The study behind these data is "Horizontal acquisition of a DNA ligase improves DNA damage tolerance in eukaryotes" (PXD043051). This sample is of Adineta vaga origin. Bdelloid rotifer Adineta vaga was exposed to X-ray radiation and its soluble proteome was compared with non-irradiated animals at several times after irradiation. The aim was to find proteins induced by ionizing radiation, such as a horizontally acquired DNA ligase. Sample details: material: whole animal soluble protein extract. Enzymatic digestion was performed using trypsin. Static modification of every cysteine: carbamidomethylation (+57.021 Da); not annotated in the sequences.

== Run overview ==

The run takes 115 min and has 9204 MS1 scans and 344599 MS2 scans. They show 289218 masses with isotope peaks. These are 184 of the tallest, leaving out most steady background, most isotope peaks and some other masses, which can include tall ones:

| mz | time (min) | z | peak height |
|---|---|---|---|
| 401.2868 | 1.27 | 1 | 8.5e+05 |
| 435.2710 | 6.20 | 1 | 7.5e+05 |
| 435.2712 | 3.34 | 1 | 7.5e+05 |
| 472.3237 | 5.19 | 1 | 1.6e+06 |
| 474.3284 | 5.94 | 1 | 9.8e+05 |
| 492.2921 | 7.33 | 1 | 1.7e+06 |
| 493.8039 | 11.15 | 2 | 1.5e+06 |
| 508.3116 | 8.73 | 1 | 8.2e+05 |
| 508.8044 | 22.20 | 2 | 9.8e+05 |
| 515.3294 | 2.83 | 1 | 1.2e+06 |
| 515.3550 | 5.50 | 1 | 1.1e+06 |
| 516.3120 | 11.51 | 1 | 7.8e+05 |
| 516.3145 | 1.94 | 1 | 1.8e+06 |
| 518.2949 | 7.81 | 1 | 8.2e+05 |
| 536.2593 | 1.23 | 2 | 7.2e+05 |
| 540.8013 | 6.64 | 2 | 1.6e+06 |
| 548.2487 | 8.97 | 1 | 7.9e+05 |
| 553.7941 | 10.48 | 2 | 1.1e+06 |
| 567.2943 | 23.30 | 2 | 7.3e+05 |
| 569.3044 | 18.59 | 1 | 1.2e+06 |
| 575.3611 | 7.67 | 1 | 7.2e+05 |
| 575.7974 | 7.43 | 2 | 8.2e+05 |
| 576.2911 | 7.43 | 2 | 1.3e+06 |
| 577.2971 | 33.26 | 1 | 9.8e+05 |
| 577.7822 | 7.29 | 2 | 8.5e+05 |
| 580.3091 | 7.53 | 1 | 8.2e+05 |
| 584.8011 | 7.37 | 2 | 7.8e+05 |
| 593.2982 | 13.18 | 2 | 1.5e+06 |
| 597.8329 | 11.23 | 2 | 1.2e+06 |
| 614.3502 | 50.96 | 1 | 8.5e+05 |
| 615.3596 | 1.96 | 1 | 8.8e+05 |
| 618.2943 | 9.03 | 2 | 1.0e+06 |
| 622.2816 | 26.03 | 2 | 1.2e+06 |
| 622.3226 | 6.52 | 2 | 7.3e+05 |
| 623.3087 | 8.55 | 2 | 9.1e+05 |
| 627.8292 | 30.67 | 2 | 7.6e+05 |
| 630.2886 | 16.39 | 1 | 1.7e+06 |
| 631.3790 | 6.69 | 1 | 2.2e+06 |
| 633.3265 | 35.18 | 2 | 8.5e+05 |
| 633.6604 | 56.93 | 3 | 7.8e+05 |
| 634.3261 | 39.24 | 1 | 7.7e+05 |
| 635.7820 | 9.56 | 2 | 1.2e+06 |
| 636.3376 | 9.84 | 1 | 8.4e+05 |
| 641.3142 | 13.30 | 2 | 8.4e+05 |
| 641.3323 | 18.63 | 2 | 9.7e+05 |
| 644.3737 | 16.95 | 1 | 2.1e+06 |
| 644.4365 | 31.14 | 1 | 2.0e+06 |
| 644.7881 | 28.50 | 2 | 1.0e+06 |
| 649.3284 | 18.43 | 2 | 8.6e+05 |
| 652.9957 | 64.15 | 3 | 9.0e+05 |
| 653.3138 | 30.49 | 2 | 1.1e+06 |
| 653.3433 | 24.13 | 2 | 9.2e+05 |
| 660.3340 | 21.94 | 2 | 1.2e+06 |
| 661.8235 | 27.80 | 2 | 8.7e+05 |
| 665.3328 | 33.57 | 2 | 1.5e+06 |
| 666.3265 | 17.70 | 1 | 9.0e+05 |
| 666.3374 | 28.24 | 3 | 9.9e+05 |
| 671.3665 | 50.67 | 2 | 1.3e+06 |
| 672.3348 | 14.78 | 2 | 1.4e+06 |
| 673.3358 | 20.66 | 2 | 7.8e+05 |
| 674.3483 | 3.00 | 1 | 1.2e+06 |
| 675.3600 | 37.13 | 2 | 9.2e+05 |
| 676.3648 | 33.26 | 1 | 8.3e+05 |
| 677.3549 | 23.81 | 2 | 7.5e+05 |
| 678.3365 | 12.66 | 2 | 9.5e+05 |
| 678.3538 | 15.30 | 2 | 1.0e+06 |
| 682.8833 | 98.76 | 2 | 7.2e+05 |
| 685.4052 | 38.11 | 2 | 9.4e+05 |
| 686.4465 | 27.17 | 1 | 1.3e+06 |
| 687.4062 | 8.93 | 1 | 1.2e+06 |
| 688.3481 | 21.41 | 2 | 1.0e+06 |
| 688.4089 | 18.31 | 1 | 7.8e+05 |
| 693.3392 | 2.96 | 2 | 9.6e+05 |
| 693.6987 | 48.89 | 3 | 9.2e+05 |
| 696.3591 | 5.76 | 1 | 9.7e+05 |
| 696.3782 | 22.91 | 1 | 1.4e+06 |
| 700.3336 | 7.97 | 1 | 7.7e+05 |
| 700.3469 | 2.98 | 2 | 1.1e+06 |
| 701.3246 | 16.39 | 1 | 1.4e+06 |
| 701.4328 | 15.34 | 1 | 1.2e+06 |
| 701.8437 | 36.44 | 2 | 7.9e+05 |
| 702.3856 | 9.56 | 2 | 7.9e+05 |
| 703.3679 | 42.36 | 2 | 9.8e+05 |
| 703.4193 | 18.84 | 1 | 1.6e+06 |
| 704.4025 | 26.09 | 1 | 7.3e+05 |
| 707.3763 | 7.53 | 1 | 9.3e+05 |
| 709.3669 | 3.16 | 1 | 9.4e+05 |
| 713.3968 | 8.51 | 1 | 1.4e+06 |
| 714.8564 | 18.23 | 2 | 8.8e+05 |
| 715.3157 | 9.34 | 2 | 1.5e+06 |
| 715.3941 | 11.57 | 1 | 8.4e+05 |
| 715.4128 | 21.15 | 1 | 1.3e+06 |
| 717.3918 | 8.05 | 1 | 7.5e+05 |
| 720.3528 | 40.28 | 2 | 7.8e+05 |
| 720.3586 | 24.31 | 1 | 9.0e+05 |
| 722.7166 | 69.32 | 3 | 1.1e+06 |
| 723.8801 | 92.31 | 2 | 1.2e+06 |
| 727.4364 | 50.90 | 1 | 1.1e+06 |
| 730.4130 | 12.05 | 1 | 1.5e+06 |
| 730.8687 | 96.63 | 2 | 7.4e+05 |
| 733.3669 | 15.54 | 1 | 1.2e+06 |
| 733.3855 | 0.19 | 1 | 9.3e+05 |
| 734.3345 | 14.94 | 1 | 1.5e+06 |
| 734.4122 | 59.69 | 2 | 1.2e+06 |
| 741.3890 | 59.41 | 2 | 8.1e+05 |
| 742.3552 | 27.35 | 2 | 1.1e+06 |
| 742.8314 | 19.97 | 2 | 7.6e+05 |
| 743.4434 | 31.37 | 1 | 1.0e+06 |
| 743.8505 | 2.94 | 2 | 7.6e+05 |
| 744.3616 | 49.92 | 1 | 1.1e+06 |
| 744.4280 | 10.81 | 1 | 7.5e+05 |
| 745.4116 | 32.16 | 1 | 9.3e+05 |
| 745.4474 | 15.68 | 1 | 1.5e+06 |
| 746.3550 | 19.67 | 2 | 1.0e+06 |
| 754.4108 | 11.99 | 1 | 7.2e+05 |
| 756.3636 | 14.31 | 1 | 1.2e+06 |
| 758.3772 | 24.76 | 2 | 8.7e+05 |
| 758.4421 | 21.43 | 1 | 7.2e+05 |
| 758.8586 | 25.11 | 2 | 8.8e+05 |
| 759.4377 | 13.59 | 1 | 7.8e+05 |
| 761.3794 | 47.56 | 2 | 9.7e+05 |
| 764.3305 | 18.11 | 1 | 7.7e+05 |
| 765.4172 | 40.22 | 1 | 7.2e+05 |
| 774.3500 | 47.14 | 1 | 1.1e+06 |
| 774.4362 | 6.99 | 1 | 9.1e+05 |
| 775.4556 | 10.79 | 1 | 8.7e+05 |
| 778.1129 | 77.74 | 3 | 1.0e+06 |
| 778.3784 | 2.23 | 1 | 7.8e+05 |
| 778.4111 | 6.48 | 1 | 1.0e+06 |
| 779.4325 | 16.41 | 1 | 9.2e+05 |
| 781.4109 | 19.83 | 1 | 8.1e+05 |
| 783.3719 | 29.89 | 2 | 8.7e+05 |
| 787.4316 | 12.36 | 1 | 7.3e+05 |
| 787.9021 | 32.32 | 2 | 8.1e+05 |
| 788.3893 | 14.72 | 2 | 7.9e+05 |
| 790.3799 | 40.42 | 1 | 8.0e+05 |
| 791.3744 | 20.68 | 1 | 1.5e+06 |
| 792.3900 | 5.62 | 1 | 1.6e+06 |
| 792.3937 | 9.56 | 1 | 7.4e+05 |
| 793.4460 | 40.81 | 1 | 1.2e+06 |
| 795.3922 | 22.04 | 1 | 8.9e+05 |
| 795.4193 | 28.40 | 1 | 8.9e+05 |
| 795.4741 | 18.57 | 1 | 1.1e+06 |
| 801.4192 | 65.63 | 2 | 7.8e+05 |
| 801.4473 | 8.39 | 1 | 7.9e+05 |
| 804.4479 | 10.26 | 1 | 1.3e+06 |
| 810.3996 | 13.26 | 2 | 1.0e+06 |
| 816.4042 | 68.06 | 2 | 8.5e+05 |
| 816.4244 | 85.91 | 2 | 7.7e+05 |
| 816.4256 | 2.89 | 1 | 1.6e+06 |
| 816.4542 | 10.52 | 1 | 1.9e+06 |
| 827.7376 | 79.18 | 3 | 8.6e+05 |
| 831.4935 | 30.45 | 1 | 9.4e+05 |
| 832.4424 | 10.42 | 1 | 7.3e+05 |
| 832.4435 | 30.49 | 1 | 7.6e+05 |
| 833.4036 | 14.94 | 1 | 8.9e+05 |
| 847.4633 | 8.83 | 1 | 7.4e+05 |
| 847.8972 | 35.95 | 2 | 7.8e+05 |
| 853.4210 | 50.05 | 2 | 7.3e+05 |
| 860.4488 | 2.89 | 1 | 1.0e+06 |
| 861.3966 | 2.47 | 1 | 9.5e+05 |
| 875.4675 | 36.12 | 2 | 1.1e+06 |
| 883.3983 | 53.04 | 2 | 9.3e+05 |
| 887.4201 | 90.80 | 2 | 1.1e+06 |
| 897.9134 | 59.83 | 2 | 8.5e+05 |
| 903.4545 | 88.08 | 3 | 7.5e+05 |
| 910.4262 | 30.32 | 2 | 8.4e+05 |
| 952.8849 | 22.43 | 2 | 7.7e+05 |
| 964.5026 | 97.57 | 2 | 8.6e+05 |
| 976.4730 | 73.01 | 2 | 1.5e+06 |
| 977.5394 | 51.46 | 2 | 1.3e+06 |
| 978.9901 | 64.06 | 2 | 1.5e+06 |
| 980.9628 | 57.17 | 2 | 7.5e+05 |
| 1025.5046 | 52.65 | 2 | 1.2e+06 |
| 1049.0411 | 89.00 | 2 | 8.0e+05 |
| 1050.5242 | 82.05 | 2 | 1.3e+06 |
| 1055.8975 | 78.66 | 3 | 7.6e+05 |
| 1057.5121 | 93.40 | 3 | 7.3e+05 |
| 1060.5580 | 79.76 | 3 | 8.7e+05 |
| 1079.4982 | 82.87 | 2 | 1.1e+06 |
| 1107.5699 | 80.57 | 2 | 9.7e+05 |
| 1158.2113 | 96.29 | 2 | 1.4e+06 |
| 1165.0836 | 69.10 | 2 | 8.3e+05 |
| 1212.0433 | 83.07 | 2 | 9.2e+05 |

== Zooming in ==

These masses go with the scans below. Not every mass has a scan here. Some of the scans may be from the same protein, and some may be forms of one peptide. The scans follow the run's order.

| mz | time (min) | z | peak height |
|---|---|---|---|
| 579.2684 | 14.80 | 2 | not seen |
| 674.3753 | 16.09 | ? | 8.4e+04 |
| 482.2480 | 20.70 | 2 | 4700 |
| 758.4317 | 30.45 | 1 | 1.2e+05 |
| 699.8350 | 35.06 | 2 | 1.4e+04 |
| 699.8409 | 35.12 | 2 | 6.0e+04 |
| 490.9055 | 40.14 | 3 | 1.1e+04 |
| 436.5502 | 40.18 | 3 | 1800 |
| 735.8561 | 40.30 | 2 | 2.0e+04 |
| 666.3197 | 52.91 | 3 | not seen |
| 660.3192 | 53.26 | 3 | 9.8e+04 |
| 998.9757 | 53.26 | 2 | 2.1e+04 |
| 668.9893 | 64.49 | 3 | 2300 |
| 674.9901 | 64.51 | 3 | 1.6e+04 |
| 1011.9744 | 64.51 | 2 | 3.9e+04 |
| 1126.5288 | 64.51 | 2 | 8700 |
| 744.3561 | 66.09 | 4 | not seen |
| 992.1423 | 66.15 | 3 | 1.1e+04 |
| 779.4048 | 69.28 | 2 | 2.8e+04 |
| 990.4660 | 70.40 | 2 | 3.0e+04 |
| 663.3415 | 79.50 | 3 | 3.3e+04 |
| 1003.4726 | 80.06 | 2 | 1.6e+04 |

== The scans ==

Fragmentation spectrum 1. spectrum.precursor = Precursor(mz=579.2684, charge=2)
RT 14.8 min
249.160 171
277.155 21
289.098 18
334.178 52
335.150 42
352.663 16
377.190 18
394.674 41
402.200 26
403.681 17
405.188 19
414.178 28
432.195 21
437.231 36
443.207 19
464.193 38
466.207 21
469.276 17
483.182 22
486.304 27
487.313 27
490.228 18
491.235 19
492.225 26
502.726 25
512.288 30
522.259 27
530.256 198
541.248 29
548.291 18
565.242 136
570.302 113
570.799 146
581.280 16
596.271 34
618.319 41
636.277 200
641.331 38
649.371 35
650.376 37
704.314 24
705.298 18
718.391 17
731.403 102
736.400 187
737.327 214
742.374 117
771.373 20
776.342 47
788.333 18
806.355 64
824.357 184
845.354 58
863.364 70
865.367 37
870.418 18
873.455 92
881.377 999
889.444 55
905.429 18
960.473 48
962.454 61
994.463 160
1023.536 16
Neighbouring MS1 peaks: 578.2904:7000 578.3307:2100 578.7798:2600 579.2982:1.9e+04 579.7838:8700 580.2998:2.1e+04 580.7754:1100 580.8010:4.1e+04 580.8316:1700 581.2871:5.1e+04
Ions assigned:
| m/z | ion |
|---|---|
| 335.150 | y2 |
| 464.193 | y3 |
| 565.242 | y4 |
| 636.277 | y5 |
| 737.327 | y6 |
| 824.357 | y7 |
| 881.377 | y8 |
| 994.463 | y9 |
| 277.155 | b2 |
| 334.178 | b3 |
| 522.259 | b5 |
| 806.355 | y7-H2O |
| 403.681 | y7-H2O²⁺ |
| 863.364 | y8-H2O |
| 249.160 | a2 |
Top candidate: YLGSTATECR
Confidence: confident

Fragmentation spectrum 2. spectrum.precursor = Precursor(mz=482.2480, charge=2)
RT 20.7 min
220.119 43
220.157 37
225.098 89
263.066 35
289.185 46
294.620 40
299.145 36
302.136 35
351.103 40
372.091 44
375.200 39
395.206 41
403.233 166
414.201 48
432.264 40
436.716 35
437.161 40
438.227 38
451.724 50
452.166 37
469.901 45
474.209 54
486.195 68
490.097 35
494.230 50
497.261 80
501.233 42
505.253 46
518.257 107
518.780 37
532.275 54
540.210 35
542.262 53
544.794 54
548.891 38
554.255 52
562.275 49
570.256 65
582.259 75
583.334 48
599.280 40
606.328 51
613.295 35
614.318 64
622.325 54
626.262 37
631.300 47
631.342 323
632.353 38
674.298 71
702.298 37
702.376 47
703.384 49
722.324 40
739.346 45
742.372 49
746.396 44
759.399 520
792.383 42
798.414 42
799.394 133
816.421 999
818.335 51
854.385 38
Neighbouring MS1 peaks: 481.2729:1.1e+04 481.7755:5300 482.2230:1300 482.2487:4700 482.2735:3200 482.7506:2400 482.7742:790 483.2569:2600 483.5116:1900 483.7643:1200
Ions assigned:
| m/z | ion |
|---|---|
| 289.185 | y3 |
| 403.233 | y4 |
| 518.257 | y5 |
| 631.342 | y6 |
| 702.376 | y7 |
| 759.399 | y8 |
| 816.421 | y9 |
| 501.233 | y5-NH3 |
| 614.318 | y6-NH3 |
| 742.372 | y8-NH3 |
| 798.414 | y9-H2O |
| 799.394 | y9-NH3 |
| 414.201 | int(ALDN) |
Top candidate: FGGALDNAAK
Confidence: confident

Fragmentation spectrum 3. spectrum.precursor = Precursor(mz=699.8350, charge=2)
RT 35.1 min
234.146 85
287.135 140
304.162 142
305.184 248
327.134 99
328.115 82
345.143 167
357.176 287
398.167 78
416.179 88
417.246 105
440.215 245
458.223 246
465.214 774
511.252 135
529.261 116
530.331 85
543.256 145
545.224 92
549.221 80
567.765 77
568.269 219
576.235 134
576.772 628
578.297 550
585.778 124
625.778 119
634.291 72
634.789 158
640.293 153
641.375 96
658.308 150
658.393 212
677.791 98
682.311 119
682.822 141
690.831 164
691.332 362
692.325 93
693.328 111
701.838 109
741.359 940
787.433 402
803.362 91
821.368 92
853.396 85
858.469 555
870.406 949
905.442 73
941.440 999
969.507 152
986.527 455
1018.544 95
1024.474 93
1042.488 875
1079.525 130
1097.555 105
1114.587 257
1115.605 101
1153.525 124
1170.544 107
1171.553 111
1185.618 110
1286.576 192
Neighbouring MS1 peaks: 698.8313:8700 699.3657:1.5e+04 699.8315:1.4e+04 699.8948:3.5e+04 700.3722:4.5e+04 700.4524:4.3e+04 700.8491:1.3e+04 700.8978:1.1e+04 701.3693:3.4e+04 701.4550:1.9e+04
Ions assigned:
| m/z | ion |
|---|---|
| 234.146 | y2 |
| 305.184 | y3 |
| 465.214 | y4 |
| 578.297 | y5 |
| 741.359 | y6 |
| 870.406 | y7 |
| 941.440 | y8 |
| 1042.488 | y9 |
| 1170.544 | y10 |
| 585.778 | y10²⁺ |
| 357.176 | b3 |
| 458.223 | b4 |
| 529.261 | b5 |
| 658.308 | b6 |
| 821.368 | b7 |
| 1024.474 | y9-H2O |
| 1153.525 | y10-NH3 |
| 576.772 | y10-H2O²⁺ |
| 634.291 | y11-H2O²⁺ |
| 440.215 | b4-H2O |
| 511.252 | b5-H2O |
| 640.293 | b6-H2O |
| 803.362 | b7-H2O |
| 690.831 | parent-H2O²⁺ |
| 345.143 | int(DQT) |
| 416.179 | int(DQTA) |
| 1171.553 | y10 M+1 |
Top candidate: LDQTAEYLCASK
Confidence: confident

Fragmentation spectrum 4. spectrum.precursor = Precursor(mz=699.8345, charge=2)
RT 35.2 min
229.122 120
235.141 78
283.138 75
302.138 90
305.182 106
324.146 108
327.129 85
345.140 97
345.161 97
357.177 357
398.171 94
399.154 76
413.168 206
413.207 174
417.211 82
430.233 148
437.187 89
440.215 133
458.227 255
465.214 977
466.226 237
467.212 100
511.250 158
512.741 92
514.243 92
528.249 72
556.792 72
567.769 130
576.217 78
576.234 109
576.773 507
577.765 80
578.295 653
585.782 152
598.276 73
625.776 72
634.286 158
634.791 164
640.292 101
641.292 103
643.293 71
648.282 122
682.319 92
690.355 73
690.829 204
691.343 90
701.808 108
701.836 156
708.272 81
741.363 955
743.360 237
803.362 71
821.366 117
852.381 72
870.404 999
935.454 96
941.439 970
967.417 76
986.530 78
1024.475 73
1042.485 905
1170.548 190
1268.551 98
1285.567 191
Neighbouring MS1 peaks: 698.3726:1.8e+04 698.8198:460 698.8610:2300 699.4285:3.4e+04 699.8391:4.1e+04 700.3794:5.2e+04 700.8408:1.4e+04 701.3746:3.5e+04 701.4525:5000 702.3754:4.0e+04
The same precursor as scan 3 and at about the same time. Recurring here: scan 3's y4, y5, y6, y7, y8, y9, y10 and y10²⁺.
Ions assigned:
| m/z | ion |
|---|---|
| 305.182 | y3 |
| 465.214 | y4 |
| 578.295 | y5 |
| 741.363 | y6 |
| 870.404 | y7 |
| 941.439 | y8 |
| 1042.485 | y9 |
| 1170.548 | y10 |
| 585.782 | y10²⁺ |
| 1285.567 | y11 |
| 643.293 | y11²⁺ |
| 229.122 | b2 |
| 357.177 | b3 |
| 458.227 | b4 |
| 821.366 | b7 |
| 852.381 | y7-H2O |
| 1024.475 | y9-H2O |
| 512.741 | y9-H2O²⁺ |
| 576.773 | y10-H2O²⁺ |
| 1268.551 | y11-NH3 |
| 634.286 | y11-H2O²⁺ |
| 440.215 | b4-H2O |
| 511.250 | b5-H2O |
| 640.292 | b6-H2O |
| 803.362 | b7-H2O |
| 430.233 | a4 |
| 690.829 | parent-H2O²⁺ |
| 302.138 | int(TAE) |
| 327.129 | int(DQT-H2O) |
| 345.140 | int(DQT) |
| 345.161 | int(LCA) |
| 437.187 | int(YLC) |
| 634.791 | y11-H2O²⁺ M+1 |
Top candidate: LDQTAEYLCASK
Confidence: confident

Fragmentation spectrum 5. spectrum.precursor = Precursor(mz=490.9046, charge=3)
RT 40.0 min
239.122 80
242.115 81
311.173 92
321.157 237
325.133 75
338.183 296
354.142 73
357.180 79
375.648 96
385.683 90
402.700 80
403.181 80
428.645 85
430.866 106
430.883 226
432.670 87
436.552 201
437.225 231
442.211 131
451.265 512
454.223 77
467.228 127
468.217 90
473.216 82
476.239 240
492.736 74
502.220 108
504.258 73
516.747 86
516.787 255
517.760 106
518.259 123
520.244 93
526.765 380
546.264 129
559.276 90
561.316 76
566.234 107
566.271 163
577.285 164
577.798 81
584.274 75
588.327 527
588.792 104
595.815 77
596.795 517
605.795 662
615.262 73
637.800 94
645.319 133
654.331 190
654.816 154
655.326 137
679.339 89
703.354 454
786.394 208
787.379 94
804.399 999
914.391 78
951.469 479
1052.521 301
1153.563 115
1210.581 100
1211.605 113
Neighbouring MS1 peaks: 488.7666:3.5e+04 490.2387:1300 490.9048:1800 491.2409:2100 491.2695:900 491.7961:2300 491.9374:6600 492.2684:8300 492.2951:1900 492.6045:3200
Ions assigned:
| m/z | ion |
|---|---|
| 338.183 | y2 |
| 451.265 | y3 |
| 588.327 | y4 |
| 703.354 | y5 |
| 804.399 | y6 |
| 402.700 | y6²⁺ |
| 951.469 | y7 |
| 476.239 | y7²⁺ |
| 1052.521 | y8 |
| 526.765 | y8²⁺ |
| 1153.563 | y9 |
| 577.285 | y9²⁺ |
| 1210.581 | y10 |
| 605.795 | y10²⁺ |
| 654.331 | y11²⁺ |
| 436.552 | y11³⁺ |
| 520.244 | b5 |
| 321.157 | y2-NH3 |
| 786.394 | y6-H2O |
| 787.379 | y6-NH3 |
| 467.228 | y7-H2O²⁺ |
| 517.760 | y8-H2O²⁺ |
| 596.795 | y10-H2O²⁺ |
| 645.319 | y11-H2O²⁺ |
| 354.142 | int(TDH) |
| 357.180 | int(PGTT) |
| 518.259 | y8-H2O²⁺ M+1 |
Top candidate: YPGTTFTDHIYR
Confidence: confident

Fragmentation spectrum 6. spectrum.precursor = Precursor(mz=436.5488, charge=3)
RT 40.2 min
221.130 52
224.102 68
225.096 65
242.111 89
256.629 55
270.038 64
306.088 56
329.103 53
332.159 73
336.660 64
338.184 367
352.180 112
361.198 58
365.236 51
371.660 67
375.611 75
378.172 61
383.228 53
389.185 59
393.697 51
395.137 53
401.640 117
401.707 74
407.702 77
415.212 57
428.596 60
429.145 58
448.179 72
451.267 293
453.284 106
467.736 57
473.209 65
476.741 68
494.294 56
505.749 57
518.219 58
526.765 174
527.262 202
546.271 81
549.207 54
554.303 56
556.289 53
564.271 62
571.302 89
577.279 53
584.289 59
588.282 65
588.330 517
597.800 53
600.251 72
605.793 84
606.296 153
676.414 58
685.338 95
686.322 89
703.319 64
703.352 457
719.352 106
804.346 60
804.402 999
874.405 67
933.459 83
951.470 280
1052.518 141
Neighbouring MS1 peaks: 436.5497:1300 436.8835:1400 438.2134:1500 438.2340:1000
Against scan 5, the neutral mass is about 163.07 Da lighter. The peaks in common include that scan's y4, y5, y6, y7, y8, y8²⁺, y9²⁺ and y10²⁺.
Ions assigned:
| m/z | ion |
|---|---|
| 338.184 | y2 |
| 451.267 | y3 |
| 588.330 | y4 |
| 703.352 | y5 |
| 352.180 | y5²⁺ |
| 804.402 | y6 |
| 951.470 | y7 |
| 1052.518 | y8 |
| 526.765 | y8²⁺ |
| 577.279 | y9²⁺ |
| 605.793 | y10²⁺ |
| 571.302 | y4-NH3 |
| 685.338 | y5-H2O |
| 686.322 | y5-NH3 |
| 393.697 | y6-H2O²⁺ |
| 933.459 | y7-H2O |
| 527.262 | y8²⁺ M+1 |
Top candidate: PGTTFTDHIYR
Confidence: confident

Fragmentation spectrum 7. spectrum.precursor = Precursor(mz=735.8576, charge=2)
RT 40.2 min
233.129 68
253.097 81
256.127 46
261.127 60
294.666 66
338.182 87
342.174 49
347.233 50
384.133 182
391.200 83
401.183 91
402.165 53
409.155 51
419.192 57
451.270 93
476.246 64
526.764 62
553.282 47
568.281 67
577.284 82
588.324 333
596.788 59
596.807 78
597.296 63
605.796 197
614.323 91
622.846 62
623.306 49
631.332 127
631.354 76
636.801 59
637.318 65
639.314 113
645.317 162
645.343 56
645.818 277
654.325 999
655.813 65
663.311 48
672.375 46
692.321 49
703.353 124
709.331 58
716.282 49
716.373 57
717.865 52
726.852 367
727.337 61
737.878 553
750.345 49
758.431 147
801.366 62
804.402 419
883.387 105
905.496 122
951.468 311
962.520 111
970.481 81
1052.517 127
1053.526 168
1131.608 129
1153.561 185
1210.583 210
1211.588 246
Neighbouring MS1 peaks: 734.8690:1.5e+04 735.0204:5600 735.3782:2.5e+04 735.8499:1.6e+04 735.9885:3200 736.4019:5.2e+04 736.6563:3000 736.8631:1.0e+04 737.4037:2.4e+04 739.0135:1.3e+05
The same neutral mass as scan 5, in a different charge state and at about the same time. Recurring here: scan 5's y7²⁺, y8, y8²⁺, y9, y9²⁺, y10, y10²⁺ and y11²⁺.
Ions assigned:
| m/z | ion |
|---|---|
| 338.182 | y2 |
| 451.270 | y3 |
| 588.324 | y4 |
| 703.353 | y5 |
| 804.402 | y6 |
| 951.468 | y7 |
| 476.246 | y7²⁺ |
| 1052.517 | y8 |
| 526.764 | y8²⁺ |
| 1153.561 | y9 |
| 577.284 | y9²⁺ |
| 1210.583 | y10 |
| 605.796 | y10²⁺ |
| 654.325 | y11²⁺ |
| 261.127 | b2 |
| 419.192 | b4 |
| 883.387 | b8 |
| 568.281 | y9-H2O²⁺ |
| 596.788 | y10-H2O²⁺ |
| 645.317 | y11-H2O²⁺ |
| 645.818 | y11-NH3²⁺ |
| 401.183 | b4-H2O |
| 750.345 | b7-H2O |
| 233.129 | a2 |
| 391.200 | a4 |
| 726.852 | parent-H2O²⁺ |
| 727.337 | parent-NH3²⁺ |
| 256.127 | int(PGT) |
| 1211.588 | y10 M+1 |
Top candidate: YPGTTFTDHIYR
Confidence: confident

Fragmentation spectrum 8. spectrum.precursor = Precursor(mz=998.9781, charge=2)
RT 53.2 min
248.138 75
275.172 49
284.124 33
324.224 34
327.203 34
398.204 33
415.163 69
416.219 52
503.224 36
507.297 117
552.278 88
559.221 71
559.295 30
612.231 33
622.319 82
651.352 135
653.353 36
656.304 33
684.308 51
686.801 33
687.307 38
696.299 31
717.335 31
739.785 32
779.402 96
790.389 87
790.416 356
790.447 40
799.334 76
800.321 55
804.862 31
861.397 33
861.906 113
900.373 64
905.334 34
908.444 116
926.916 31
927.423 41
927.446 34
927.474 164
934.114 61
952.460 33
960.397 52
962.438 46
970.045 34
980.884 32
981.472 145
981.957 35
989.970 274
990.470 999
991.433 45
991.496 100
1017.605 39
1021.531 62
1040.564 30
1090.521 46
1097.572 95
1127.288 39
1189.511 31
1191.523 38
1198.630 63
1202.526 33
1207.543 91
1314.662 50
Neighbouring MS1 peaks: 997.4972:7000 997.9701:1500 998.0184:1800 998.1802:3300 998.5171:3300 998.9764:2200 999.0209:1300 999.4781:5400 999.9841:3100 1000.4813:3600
Ions assigned:
| m/z | ion |
|---|---|
| 507.297 | y4 |
| 622.319 | y5 |
| 790.416 | y7 |
| 927.474 | y8 |
| 1040.564 | y9 |
| 1097.572 | y10 |
| 1198.630 | y11 |
| 861.397 | y16²⁺ |
| 684.308 | b6 |
| 799.334 | b7 |
| 900.373 | b8 |
| 1207.543 | b11 |
| 503.224 | b5-H2O |
| 1189.511 | b11-H2O |
| 248.138 | a2 |
| 656.304 | a6 |
| 989.970 | parent-H2O²⁺ |
| 990.470 | parent-NH3²⁺ |
| 284.124 | int(PAD) |
Top candidate: QFSSAYDTGLHPADFVNK
Confidence: confident

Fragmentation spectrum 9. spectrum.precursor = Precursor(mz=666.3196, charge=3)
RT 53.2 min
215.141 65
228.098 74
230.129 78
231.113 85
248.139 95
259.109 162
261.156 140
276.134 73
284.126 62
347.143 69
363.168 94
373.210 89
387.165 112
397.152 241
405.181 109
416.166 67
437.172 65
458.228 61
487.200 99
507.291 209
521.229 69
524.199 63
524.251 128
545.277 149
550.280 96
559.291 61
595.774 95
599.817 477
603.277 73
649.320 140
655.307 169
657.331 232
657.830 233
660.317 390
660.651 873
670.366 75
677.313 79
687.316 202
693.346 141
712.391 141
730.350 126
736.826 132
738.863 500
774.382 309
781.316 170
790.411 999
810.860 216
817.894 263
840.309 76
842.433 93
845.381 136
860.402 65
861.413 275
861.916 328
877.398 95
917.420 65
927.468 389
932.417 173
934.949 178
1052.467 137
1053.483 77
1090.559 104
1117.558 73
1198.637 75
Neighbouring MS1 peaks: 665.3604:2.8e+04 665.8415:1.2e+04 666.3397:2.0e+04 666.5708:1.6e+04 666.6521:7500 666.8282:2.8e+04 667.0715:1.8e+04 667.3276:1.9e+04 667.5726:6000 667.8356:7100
The same neutral mass as scan 8, in a different charge state and at about the same time. The peaks in common include that scan's y4, y7, y8, y11 and y16²⁺.
Ions assigned:
| m/z | ion |
|---|---|
| 261.156 | y2 |
| 507.291 | y4 |
| 693.346 | y6 |
| 790.411 | y7 |
| 927.468 | y8 |
| 1198.637 | y11 |
| 599.817 | y11²⁺ |
| 657.331 | y12²⁺ |
| 738.863 | y13²⁺ |
| 774.382 | y14²⁺ |
| 817.894 | y15²⁺ |
| 861.413 | y16²⁺ |
| 934.949 | y17²⁺ |
| 276.134 | b2 |
| 363.168 | b3 |
| 521.229 | b5 |
| 730.350 | y13-NH3²⁺ |
| 259.109 | b2-NH3 |
| 781.316 | b7-H2O |
| 1052.467 | b10-H2O |
| 736.826 | b14-H2O²⁺ |
| 810.860 | b15-NH3²⁺ |
| 860.402 | b16-NH3²⁺ |
| 917.420 | b17-NH3²⁺ |
| 248.139 | a2 |
| 660.317 | parent-H2O³⁺ |
| 660.651 | parent-NH3³⁺ |
| 284.126 | int(PAD) |
| 657.830 | y12²⁺ M+1 |
| 861.916 | y16²⁺ M+1 |
Top candidate: QFSSAYDTGLHPADFVNK
Confidence: confident

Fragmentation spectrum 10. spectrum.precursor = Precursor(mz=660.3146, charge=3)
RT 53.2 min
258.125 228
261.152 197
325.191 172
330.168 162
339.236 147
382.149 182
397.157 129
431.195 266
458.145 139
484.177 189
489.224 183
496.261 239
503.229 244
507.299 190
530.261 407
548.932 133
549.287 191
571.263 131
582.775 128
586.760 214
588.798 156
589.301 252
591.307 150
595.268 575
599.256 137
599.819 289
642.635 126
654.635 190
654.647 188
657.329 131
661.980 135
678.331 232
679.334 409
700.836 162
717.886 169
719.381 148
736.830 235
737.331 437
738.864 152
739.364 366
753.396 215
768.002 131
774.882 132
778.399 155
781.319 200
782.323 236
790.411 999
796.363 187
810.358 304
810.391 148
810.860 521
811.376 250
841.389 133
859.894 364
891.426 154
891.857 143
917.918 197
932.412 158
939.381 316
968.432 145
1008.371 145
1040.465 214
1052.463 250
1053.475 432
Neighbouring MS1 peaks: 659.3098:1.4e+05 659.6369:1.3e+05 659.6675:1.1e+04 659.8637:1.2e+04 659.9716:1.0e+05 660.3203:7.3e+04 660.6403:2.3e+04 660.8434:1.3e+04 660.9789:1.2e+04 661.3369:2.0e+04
Ions assigned:
| m/z | ion |
|---|---|
| 261.152 | y2 |
| 507.299 | y4 |
| 790.411 | y7 |
| 549.287 | y10²⁺ |
| 599.819 | y11²⁺ |
| 657.329 | y12²⁺ |
| 738.864 | y13²⁺ |
| 503.229 | b5 |
| 781.319 | b7 |
| 939.381 | b9 |
| 1052.463 | b10 |
| 595.268 | b11²⁺ |
| 736.830 | b14²⁺ |
| 810.358 | b15²⁺ |
| 859.894 | b16²⁺ |
| 591.307 | y11-NH3²⁺ |
| 258.125 | b2-H2O |
| 586.760 | b11-NH3²⁺ |
| 654.635 | parent-NH3³⁺ |
| 431.195 | int(PADF) |
| 530.261 | int(PADFV) |
| 810.860 | b15²⁺ M+1 |
Top candidate: QFS(-h2o)SAYDTGLHPADFVNK
Confidence: tentative
Lower-ranked matches: QFSS(-h2o)AYDTGLHPADFVNK - tentative

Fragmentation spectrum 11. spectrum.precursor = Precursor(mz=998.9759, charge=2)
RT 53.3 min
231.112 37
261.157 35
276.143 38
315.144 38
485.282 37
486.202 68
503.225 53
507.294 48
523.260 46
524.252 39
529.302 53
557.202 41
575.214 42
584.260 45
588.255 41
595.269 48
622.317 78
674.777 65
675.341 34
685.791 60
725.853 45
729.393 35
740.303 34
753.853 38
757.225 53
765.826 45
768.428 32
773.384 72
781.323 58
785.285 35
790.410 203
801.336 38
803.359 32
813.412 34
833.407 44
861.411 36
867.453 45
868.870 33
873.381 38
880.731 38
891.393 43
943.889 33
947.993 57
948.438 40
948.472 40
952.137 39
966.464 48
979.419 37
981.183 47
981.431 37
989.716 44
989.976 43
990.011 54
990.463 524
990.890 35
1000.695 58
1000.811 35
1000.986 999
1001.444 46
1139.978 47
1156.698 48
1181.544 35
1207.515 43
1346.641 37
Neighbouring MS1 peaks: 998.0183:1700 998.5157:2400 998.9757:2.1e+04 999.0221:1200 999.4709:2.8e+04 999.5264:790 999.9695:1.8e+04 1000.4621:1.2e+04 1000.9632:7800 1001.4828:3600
The same neutral mass as scan 9, in a different charge state and at about the same time. Shared peaks include scan 9's y2, y4, y7 and y16²⁺.
Ions assigned:
| m/z | ion |
|---|---|
| 261.157 | y2 |
| 507.294 | y4 |
| 622.317 | y5 |
| 790.410 | y7 |
| 861.411 | y16²⁺ |
| 675.341 | y6-H2O |
| 773.384 | y7-NH3 |
| 503.225 | b5-H2O |
| 781.323 | b7-H2O |
| 595.269 | b11-H2O²⁺ |
| 989.976 | parent-H2O²⁺ |
| 990.463 | parent-NH3²⁺ |
Top candidate: QFSSAYDTGLHPADFVNK
Confidence: fairly confident

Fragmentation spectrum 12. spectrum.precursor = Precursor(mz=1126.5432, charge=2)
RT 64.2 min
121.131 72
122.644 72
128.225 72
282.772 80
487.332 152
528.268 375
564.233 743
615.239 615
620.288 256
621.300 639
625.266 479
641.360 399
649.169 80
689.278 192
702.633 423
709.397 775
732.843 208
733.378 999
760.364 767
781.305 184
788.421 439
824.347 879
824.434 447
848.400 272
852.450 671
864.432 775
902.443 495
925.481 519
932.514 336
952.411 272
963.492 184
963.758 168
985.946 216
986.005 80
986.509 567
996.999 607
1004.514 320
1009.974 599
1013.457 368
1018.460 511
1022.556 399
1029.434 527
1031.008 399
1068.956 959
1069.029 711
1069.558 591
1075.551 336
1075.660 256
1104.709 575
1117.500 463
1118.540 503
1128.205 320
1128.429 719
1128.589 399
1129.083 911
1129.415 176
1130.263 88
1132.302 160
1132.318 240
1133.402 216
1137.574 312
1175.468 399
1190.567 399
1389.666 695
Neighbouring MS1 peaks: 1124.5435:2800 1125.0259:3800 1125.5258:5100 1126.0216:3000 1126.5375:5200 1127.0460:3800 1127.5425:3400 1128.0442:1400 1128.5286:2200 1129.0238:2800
Ions assigned:
| m/z | ion |
|---|---|
| 620.288 | y6 |
| 1190.567 | y12 |
| 732.843 | y14²⁺ |
| 528.268 | b5 |
| 641.360 | b6 |
| 788.421 | b7 |
| 925.481 | b8 |
| 1009.974 | b19²⁺ |
Top candidate: EGEVILFHHEGGIDVGDVDSK
Confidence: fairly confident

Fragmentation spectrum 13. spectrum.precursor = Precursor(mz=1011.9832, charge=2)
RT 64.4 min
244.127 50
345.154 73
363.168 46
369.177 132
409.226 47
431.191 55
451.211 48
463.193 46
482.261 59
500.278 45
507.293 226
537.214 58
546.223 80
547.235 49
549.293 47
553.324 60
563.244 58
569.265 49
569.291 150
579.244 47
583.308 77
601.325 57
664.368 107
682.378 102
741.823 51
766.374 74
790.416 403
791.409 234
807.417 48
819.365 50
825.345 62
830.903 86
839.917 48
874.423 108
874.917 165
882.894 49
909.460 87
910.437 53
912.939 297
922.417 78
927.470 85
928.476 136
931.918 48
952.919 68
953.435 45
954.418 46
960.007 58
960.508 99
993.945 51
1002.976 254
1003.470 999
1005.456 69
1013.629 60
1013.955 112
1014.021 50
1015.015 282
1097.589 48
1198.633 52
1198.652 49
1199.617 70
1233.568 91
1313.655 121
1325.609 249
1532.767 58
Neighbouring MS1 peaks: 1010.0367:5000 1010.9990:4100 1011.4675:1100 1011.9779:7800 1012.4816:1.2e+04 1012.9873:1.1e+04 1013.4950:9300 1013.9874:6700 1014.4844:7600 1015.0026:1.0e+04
Ions assigned:
| m/z | ion |
|---|---|
| 507.293 | y4 |
| 790.416 | y7 |
| 927.470 | y8 |
| 1097.589 | y10 |
| 549.293 | y10²⁺ |
| 1198.633 | y11 |
| 1313.655 | y12 |
| 766.374 | y14²⁺ |
| 830.903 | y15²⁺ |
| 874.423 | y16²⁺ |
| 363.168 | b3 |
| 563.244 | b5 |
| 825.345 | b7 |
| 1233.568 | b11 |
| 244.127 | y2-NH3 |
| 909.460 | y8-H2O |
| 910.437 | y8-NH3 |
| 345.154 | b3-H2O |
| 546.223 | b5-NH3 |
| 1002.976 | parent-H2O²⁺ |
| 1003.470 | parent-NH3²⁺ |
| 431.191 | int(PADF) |
| 874.917 | y16²⁺ M+1 |
Top candidate: QFSEAFDTGLHPADFVNK
Confidence: confident

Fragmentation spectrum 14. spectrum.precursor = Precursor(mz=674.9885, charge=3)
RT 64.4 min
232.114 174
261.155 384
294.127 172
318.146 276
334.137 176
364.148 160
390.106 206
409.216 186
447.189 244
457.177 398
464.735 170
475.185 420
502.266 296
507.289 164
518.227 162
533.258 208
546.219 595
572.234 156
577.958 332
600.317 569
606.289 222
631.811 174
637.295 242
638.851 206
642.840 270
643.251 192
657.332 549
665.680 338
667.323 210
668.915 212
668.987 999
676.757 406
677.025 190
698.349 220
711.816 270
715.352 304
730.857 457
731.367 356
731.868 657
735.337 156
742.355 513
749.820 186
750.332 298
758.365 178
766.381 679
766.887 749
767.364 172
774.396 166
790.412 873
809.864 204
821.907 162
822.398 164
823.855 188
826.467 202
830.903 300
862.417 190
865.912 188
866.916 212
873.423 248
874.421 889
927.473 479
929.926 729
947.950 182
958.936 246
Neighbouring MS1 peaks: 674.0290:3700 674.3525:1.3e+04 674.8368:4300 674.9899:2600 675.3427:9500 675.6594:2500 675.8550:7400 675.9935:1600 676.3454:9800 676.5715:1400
The same neutral mass as scan 13, at another charge and at about the same time. The peaks in common include that scan's y4, y7, y8, y14²⁺, y15²⁺ and y16²⁺.
Ions assigned:
| m/z | ion |
|---|---|
| 261.155 | y2 |
| 507.289 | y4 |
| 790.412 | y7 |
| 927.473 | y8 |
| 657.332 | y12²⁺ |
| 730.857 | y13²⁺ |
| 766.381 | y14²⁺ |
| 830.903 | y15²⁺ |
| 874.421 | y16²⁺ |
| 947.950 | y17²⁺ |
| 821.907 | y15-H2O²⁺ |
| 822.398 | y15-NH3²⁺ |
| 865.912 | y16-NH3²⁺ |
| 475.185 | b4-NH3 |
| 546.219 | b5-NH3 |
| 749.820 | b14-H2O²⁺ |
| 750.332 | b14-NH3²⁺ |
| 823.855 | b15-NH3²⁺ |
| 929.926 | b17-H2O²⁺ |
| 668.987 | parent-H2O³⁺ |
| 334.137 | int(AFD) |
| 364.148 | int(FSE) |
| 766.887 | y14²⁺ M+1 |
Top candidate: QFSEAFDTGLHPADFVNK
Confidence: confident

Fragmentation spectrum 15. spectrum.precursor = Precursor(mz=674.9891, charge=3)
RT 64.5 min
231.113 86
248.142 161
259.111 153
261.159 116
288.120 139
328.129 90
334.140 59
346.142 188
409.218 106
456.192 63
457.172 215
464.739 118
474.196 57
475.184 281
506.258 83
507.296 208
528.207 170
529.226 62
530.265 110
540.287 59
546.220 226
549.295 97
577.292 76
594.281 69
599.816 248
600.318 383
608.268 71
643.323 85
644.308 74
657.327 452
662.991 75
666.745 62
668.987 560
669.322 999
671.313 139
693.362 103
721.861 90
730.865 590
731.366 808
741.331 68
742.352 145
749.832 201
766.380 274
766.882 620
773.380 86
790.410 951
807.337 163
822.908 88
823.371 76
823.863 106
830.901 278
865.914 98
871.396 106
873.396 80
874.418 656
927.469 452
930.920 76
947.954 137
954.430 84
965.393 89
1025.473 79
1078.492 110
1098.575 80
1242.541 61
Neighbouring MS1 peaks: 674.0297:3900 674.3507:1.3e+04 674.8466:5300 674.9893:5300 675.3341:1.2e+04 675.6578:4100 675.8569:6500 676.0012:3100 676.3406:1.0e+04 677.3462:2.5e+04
The same precursor as scan 14 and at about the same time. The peaks in common include that scan's y7, y8, y12²⁺, y13²⁺, y14²⁺, y15²⁺, y16²⁺ and y17²⁺.
Ions assigned:
| m/z | ion |
|---|---|
| 261.159 | y2 |
| 507.296 | y4 |
| 693.362 | y6 |
| 790.410 | y7 |
| 927.469 | y8 |
| 549.295 | y10²⁺ |
| 599.816 | y11²⁺ |
| 657.327 | y12²⁺ |
| 730.865 | y13²⁺ |
| 766.380 | y14²⁺ |
| 830.901 | y15²⁺ |
| 874.418 | y16²⁺ |
| 947.954 | y17²⁺ |
| 773.380 | y7-NH3 |
| 540.287 | y10-H2O²⁺ |
| 721.861 | y13-H2O²⁺ |
| 865.914 | y16-NH3²⁺ |
| 259.111 | b2-NH3 |
| 346.142 | b3-NH3 |
| 474.196 | b4-H2O |
| 475.184 | b4-NH3 |
| 546.220 | b5-NH3 |
| 807.337 | b7-H2O |
| 965.393 | b9-H2O |
| 1078.492 | b10-H2O |
| 608.268 | b11-H2O²⁺ |
| 749.832 | b14-H2O²⁺ |
| 823.371 | b15-H2O²⁺ |
| 823.863 | b15-NH3²⁺ |
| 873.396 | b16-NH3²⁺ |
| 248.142 | a2 |
| 668.987 | parent-H2O³⁺ |
| 669.322 | parent-NH3³⁺ |
| 288.120 | int(SEA) |
| 334.140 | int(AFD) |
| 409.218 | int(TGLH) |
| 530.265 | int(PADFV) |
| 644.308 | int(PADFVN) |
| 731.366 | y13²⁺ M+1 |
Top candidate: QFSEAFDTGLHPADFVNK
Confidence: confident

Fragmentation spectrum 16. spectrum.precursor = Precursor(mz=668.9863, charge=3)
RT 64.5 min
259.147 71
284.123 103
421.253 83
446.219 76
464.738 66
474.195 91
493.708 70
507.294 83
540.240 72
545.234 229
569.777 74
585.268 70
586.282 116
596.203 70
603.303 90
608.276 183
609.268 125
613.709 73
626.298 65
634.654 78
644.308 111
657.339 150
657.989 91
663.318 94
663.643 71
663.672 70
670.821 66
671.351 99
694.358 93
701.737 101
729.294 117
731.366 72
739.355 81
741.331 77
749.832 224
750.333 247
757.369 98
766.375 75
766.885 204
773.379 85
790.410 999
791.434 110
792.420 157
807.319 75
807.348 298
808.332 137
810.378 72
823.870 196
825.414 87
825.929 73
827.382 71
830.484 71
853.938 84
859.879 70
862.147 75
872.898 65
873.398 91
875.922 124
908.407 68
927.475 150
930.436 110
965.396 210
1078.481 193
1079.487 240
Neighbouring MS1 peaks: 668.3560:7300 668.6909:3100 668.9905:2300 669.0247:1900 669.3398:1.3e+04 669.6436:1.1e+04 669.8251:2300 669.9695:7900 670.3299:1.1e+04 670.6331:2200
Ions assigned:
| m/z | ion |
|---|---|
| 507.294 | y4 |
| 790.410 | y7 |
| 927.475 | y8 |
| 757.369 | y14²⁺ |
| 626.298 | y17³⁺ |
| 965.396 | b9 |
| 1078.481 | b10 |
| 608.276 | b11²⁺ |
| 749.832 | b14²⁺ |
| 872.898 | b16²⁺ |
| 773.379 | y7-NH3 |
| 930.436 | y17-NH3²⁺ |
| 474.195 | b4-H2O |
| 545.234 | b5-H2O |
| 807.319 | b7-H2O |
| 741.331 | b14-NH3²⁺ |
| 663.318 | parent-NH3³⁺ |
| 284.123 | int(PAD) |
| 750.333 | b14²⁺ M+1 |
| 873.398 | b16²⁺ M+1 |
| 1079.487 | b10 M+1 |
Top candidate: QFSEAFDT(-h2o)GLHPADFVNK
Confidence: doubtful
Lower-ranked matches: QFS(-h2o)EAFDTGLHPADFVNK - doubtful; QFSE(-h2o)AFDTGLHPADFVNK - doubtful; QFSEAFD(-h2o)TGLHPADFVNK - doubtful

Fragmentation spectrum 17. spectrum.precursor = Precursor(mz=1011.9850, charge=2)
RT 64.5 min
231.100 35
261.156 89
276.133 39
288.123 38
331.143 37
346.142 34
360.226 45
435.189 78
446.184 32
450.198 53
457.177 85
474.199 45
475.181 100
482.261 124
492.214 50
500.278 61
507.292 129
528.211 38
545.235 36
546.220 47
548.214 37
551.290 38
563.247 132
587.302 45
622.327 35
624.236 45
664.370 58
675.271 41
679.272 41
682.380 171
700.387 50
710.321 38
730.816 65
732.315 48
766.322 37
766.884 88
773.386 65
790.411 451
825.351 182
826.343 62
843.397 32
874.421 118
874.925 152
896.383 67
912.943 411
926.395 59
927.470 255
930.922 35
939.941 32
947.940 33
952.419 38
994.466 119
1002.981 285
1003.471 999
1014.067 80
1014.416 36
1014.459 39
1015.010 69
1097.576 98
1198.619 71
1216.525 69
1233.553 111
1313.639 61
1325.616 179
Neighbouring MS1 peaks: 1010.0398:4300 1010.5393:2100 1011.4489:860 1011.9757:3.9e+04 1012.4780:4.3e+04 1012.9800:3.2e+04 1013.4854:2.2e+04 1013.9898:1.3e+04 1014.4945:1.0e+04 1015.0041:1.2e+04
Same precursor as scan 13 and at about the same time. Shared peaks include that scan's b11, y4, y7, y8, y10, y11, y12 and y16²⁺.
Ions assigned:
| m/z | ion |
|---|---|
| 261.156 | y2 |
| 360.226 | y3 |
| 507.292 | y4 |
| 622.327 | y5 |
| 790.411 | y7 |
| 927.470 | y8 |
| 1097.576 | y10 |
| 1198.619 | y11 |
| 1313.639 | y12 |
| 874.421 | y16²⁺ |
| 947.940 | y17²⁺ |
| 276.133 | b2 |
| 492.214 | b4 |
| 563.247 | b5 |
| 710.321 | b6 |
| 825.351 | b7 |
| 926.395 | b8 |
| 1233.553 | b11 |
| 773.386 | y7-NH3 |
| 346.142 | b3-NH3 |
| 474.199 | b4-H2O |
| 475.181 | b4-NH3 |
| 545.235 | b5-H2O |
| 546.220 | b5-NH3 |
| 1216.525 | b11-NH3 |
| 1002.981 | parent-H2O²⁺ |
| 1003.471 | parent-NH3²⁺ |
| 435.189 | int(FSEA) |
| 874.925 | y16²⁺ M+1 |
Top candidate: QFSEAFDTGLHPADFVNK
Confidence: confident

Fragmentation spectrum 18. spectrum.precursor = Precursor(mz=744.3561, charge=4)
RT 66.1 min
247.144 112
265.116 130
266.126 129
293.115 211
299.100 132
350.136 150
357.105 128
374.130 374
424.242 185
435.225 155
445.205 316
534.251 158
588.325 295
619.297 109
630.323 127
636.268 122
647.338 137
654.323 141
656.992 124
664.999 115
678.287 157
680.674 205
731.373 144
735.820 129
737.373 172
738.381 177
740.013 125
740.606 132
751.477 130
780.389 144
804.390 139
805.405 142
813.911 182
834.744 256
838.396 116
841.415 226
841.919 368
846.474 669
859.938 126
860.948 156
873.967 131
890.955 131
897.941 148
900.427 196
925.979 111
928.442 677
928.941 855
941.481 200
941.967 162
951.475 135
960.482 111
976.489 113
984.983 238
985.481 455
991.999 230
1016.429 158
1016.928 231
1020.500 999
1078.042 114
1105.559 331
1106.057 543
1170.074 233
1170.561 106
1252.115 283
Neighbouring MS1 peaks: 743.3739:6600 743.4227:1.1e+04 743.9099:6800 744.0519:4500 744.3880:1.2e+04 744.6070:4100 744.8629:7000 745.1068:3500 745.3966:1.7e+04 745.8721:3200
Compared with scan 7, this peptide measures about 1503.69 Da heavier. The peaks in common include that scan's y4, y6, y7 and y11²⁺.
Ions assigned:
| m/z | ion |
|---|---|
| 588.325 | y4 |
| 804.390 | y6 |
| 951.475 | y7 |
| 654.323 | y11²⁺ |
| 813.911 | y13²⁺ |
| 928.442 | y16²⁺ |
| 619.297 | y16³⁺ |
| 984.983 | y17²⁺ |
| 656.992 | y17³⁺ |
| 1020.500 | y18²⁺ |
| 680.674 | y18³⁺ |
| 1105.559 | y20²⁺ |
| 737.373 | y20³⁺ |
| 1170.074 | y21²⁺ |
| 780.389 | y21³⁺ |
| 834.744 | y22³⁺ |
| 374.130 | b4 |
| 636.268 | b6 |
| 805.405 | y13-NH3²⁺ |
| 299.100 | b3-H2O |
| 357.105 | b4-NH3 |
| 350.136 | int(YEG) |
| 928.941 | y16²⁺ M+1 |
| 985.481 | y17²⁺ M+1 |
| 1106.057 | y20²⁺ M+1 |
Top candidate: NSDGVYEGIAIGGDRYPGTTFTDHIYR
Confidence: fairly confident

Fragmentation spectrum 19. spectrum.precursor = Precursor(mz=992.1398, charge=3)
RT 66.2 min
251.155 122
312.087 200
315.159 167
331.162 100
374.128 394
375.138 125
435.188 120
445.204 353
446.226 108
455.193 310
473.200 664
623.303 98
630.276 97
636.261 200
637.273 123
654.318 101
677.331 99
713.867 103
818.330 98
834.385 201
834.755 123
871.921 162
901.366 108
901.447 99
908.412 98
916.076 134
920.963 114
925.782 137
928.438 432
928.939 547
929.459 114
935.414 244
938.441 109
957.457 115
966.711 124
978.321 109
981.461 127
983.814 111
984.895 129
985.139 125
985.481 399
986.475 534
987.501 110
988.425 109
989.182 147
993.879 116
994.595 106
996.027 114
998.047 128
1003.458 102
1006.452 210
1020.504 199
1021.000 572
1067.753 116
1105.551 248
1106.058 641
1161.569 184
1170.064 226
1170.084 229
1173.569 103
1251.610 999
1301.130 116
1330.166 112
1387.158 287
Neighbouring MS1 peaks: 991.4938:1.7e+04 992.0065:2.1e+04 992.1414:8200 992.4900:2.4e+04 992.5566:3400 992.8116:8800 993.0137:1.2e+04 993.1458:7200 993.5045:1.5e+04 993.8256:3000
The same neutral mass as scan 18, in a different charge state and at about the same time. Recurring here: that scan's b4, b6, y11²⁺, y16²⁺, y18²⁺, y20²⁺ and y21²⁺.
Ions assigned:
| m/z | ion |
|---|---|
| 654.318 | y11²⁺ |
| 928.438 | y16²⁺ |
| 1020.504 | y18²⁺ |
| 1105.551 | y20²⁺ |
| 1170.084 | y21²⁺ |
| 1251.610 | y22²⁺ |
| 1301.130 | y23²⁺ |
| 1387.158 | y25²⁺ |
| 374.128 | b4 |
| 473.200 | b5 |
| 636.261 | b6 |
| 935.414 | b9 |
| 1006.452 | b10 |
| 834.385 | b16²⁺ |
| 1161.569 | y21-NH3²⁺ |
| 455.193 | b5-H2O |
| 988.425 | b10-H2O |
| 1003.458 | b20-H2O²⁺ |
| 445.204 | a5 |
| 986.475 | parent-NH3³⁺ |
| 435.188 | int(DGVY) |
| 928.939 | y16²⁺ M+1 |
| 1106.058 | y20²⁺ M+1 |
Top candidate: NSDGVYEGIAIGGDRYPGTTFTDHIYR
Confidence: fairly confident

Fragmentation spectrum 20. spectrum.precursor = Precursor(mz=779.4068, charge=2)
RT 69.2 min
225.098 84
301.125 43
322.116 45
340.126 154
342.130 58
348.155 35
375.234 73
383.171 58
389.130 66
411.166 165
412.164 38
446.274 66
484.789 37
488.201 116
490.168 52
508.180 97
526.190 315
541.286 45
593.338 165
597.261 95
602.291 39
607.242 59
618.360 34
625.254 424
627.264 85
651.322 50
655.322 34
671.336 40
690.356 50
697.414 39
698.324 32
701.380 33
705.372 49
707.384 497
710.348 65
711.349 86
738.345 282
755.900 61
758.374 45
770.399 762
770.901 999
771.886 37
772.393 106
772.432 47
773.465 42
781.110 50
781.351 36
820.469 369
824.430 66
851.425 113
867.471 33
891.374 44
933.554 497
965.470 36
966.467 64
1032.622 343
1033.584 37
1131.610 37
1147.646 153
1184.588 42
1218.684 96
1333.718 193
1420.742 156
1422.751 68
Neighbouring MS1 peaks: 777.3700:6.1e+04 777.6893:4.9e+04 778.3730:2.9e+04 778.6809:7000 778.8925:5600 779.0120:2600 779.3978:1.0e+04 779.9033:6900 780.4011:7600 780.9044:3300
Ions assigned:
| m/z | ion |
|---|---|
| 375.234 | y3 |
| 446.274 | y4 |
| 593.338 | y5 |
| 707.384 | y6 |
| 820.469 | y7 |
| 933.554 | y8 |
| 1032.622 | y9 |
| 1147.646 | y10 |
| 1218.684 | y11 |
| 1333.718 | y12 |
| 1420.742 | y13 |
| 225.098 | b2 |
| 340.126 | b3 |
| 411.166 | b4 |
| 526.190 | b5 |
| 625.254 | b6 |
| 738.345 | b7 |
| 851.425 | b8 |
| 965.470 | b9 |
| 690.356 | y6-NH3 |
| 322.116 | b3-H2O |
| 508.180 | b5-H2O |
| 607.242 | b6-H2O |
| 383.171 | a4 |
| 597.261 | a6 |
| 710.348 | a7 |
| 770.399 | parent-H2O²⁺ |
| 770.901 | parent-NH3²⁺ |
| 389.130 | int(SDAD) |
Top candidate: HSDADVLINFASLR
Confidence: confident

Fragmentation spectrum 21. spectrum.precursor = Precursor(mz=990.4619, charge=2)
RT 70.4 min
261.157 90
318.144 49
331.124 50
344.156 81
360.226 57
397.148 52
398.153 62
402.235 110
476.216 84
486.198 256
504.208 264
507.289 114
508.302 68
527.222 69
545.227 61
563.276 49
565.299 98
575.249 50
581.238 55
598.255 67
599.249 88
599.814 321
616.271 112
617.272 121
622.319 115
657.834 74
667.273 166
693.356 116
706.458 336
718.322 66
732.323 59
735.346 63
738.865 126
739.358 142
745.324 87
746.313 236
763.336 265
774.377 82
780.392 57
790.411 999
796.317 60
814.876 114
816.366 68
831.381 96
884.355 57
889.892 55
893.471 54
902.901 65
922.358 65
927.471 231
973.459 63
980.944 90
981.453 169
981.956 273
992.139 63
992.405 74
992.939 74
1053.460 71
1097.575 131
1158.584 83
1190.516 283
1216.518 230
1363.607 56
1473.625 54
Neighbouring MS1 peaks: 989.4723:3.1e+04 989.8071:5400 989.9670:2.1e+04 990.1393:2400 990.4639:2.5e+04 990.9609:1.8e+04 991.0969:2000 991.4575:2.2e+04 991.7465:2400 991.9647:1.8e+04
Against scan 9, the neutral mass is about 17.03 Da lighter. Shared peaks include that scan's y2, y4, y6, y7, y8, y11²⁺, y13²⁺ and y14²⁺. Shifted by that mass: scan 9's b5 to 504.208.
Ions assigned:
| m/z | ion |
|---|---|
| 261.157 | y2 |
| 360.226 | y3 |
| 507.289 | y4 |
| 622.319 | y5 |
| 693.356 | y6 |
| 790.411 | y7 |
| 927.471 | y8 |
| 1097.575 | y10 |
| 599.814 | y11²⁺ |
| 738.865 | y13²⁺ |
| 774.377 | y14²⁺ |
| 504.208 | b5 |
| 667.273 | b6 |
| 1053.460 | b10 |
| 1190.516 | b11 |
| 1473.625 | b14 |
| 486.198 | b5-H2O |
| 922.358 | b9-H2O |
| 318.144 | a3 |
| 476.216 | a5 |
| 981.453 | parent-H2O²⁺ |
| 981.956 | parent-NH3²⁺ |
Top candidate: (pyro)-QFSSAYDTGLHPADFVNK
Confidence: confident
Probably co-isolated: VDEQSMMTYLSQYPSAK/2 at m/z 989.45, with y4 402.235, y5 565.299, y7 780.392, y8 893.471

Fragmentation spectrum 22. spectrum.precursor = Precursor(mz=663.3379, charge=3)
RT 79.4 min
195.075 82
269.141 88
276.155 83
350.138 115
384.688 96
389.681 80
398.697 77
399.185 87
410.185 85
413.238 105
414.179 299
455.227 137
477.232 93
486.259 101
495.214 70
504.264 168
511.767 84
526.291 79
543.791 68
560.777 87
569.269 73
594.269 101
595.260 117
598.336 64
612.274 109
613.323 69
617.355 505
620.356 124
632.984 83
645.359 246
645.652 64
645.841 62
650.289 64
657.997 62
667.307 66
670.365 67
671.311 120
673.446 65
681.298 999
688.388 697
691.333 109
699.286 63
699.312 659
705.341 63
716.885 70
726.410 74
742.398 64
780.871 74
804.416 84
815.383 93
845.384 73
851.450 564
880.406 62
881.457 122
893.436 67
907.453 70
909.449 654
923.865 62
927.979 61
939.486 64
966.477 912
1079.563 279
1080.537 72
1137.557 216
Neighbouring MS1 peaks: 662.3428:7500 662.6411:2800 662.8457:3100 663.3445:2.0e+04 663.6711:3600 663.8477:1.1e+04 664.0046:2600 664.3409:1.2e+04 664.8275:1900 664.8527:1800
Ions assigned:
| m/z | ion |
|---|---|
| 276.155 | y2 |
| 504.264 | y4 |
| 617.355 | y5 |
| 688.388 | y6 |
| 851.450 | y7 |
| 966.477 | y8 |
| 1079.563 | y9 |
| 645.359 | y11²⁺ |
| 414.179 | b3 |
| 699.312 | b6 |
| 909.449 | b8 |
| 455.227 | b8²⁺ |
| 511.767 | b9²⁺ |
| 1137.557 | b10 |
| 486.259 | y4-H2O |
| 681.298 | b6-H2O |
| 389.681 | b7-H2O²⁺ |
| 671.311 | a6 |
| 881.457 | a8 |
| 350.138 | int(DYA) |
| 413.238 | int(ALEV) |
| 477.232 | int(YALE) |
Top candidate: EHFP(ox)ATPLLDYALEVEK
Confidence: leaning

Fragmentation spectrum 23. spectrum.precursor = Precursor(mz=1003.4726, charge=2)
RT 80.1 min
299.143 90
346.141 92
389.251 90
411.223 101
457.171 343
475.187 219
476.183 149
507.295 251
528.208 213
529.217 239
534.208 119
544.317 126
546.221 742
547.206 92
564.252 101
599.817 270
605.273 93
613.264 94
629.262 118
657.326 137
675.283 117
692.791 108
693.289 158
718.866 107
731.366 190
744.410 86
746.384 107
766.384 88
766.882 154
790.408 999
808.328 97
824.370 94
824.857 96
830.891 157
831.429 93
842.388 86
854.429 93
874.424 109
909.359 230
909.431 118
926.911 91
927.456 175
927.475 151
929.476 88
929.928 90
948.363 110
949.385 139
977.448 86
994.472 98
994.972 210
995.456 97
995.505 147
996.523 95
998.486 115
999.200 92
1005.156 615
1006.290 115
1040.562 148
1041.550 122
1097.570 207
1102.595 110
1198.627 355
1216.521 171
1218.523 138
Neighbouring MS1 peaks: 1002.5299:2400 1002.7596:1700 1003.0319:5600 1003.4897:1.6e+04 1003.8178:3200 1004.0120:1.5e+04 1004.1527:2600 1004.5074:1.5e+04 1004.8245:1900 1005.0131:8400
Relative to scan 14, this peptide measures about 17.01 Da lighter. The peaks in common include that scan's y4, y7, y8, y12²⁺, y14²⁺, y15²⁺ and y16²⁺.
Ions assigned:
| m/z | ion |
|---|---|
| 507.295 | y4 |
| 790.408 | y7 |
| 927.475 | y8 |
| 1040.562 | y9 |
| 1097.570 | y10 |
| 1198.627 | y11 |
| 599.817 | y11²⁺ |
| 657.326 | y12²⁺ |
| 766.384 | y14²⁺ |
| 830.891 | y15²⁺ |
| 874.424 | y16²⁺ |
| 346.141 | b3 |
| 475.187 | b4 |
| 546.221 | b5 |
| 693.289 | b6 |
| 808.328 | b7 |
| 909.359 | b8 |
| 1216.521 | b11 |
| 457.171 | b4-H2O |
| 528.208 | b5-H2O |
| 675.283 | b6-H2O |
| 948.363 | b9-H2O |
| 994.472 | parent-H2O²⁺ |
| 994.972 | parent-NH3²⁺ |
| 766.882 | y14²⁺ M+1 |
Top candidate: (pyro)-QFSEAFDTGLHPADFVNK
Confidence: confident

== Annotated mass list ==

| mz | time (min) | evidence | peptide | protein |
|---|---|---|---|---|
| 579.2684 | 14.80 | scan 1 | YLGSTATECR | a variant or close relative of ATP-citrate synthase (A0A814MB31) |
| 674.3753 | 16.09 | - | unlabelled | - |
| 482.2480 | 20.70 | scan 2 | FGGALDNAAK | a variant or close relative of ATP-citrate synthase (A0A814MB31) |
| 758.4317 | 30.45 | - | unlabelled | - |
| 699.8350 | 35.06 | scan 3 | LDQTAEYLCASK | a variant or close relative of ATP-citrate synthase (A0A814MB31) |
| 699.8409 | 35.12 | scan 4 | LDQTAEYLCASK | a variant or close relative of ATP-citrate synthase (A0A814MB31) |
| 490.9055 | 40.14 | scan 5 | YPGTTFTDHIYR | a variant or close relative of ATP-citrate synthase (A0A814MB31) |
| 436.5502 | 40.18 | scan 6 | PGTTFTDHIYR | a variant or close relative of ATP-citrate synthase (A0A814MB31) |
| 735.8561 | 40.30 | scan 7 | YPGTTFTDHIYR | a variant or close relative of ATP-citrate synthase (A0A814MB31) |
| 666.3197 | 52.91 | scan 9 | QFSSAYDTGLHPADFVNK | a variant or close relative of ATP-citrate synthase (A0A814MB31) |
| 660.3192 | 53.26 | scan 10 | QFS(-h2o)SAYDTGLHPADFVNK (site uncertain) | a variant or close relative of ATP-citrate synthase (A0A814MB31) |
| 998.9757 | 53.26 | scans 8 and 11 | QFSSAYDTGLHPADFVNK | a variant or close relative of ATP-citrate synthase (A0A814MB31) |
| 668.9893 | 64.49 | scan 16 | QFSEAFDT(-h2o)GLHPADFVNK (site uncertain) | a variant or close relative of ATP-citrate synthase (A0A814MB31) |
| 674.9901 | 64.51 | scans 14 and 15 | QFSEAFDTGLHPADFVNK | a variant or close relative of ATP-citrate synthase (A0A814MB31) |
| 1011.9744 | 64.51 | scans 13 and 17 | QFSEAFDTGLHPADFVNK | a variant or close relative of ATP-citrate synthase (A0A814MB31) |
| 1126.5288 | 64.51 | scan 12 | EGEVILFHHEGGIDVGDVDSK | a variant or close relative of ATP-citrate synthase (A0A814MB31) |
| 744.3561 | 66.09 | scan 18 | NSDGVYEGIAIGGDRYPGTTFTDHIYR | a variant or close relative of ATP-citrate synthase (A0A814MB31) |
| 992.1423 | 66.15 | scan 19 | NSDGVYEGIAIGGDRYPGTTFTDHIYR | a variant or close relative of ATP-citrate synthase (A0A814MB31) |
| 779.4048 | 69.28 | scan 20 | HSDADVLINFASLR | a variant or close relative of ATP-citrate synthase (A0A814MB31) |
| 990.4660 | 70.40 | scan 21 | (pyro)-QFSSAYDTGLHPADFVNK | a variant or close relative of ATP-citrate synthase (A0A814MB31) |
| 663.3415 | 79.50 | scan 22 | EHFP(ox)ATPLLDYALEVEK (uncertain) | a variant or close relative of ATP-citrate synthase (A0A814MB31), if the peptide is right |
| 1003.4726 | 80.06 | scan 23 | (pyro)-QFSEAFDTGLHPADFVNK | a variant or close relative of ATP-citrate synthase (A0A814MB31) |

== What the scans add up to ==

- Scans 1, 2, 3, 4, 5, 6, 7, 8, 9, 10, 11, 12, 13, 14, 15, 16, 17, 18, 19, 20, 21 and 23: 10 peptides of ATP-citrate synthase (EDS130_LOCUS16050, A0A814MB31, Adineta ricciae) or of its close relatives. Scan 22 may belong here too.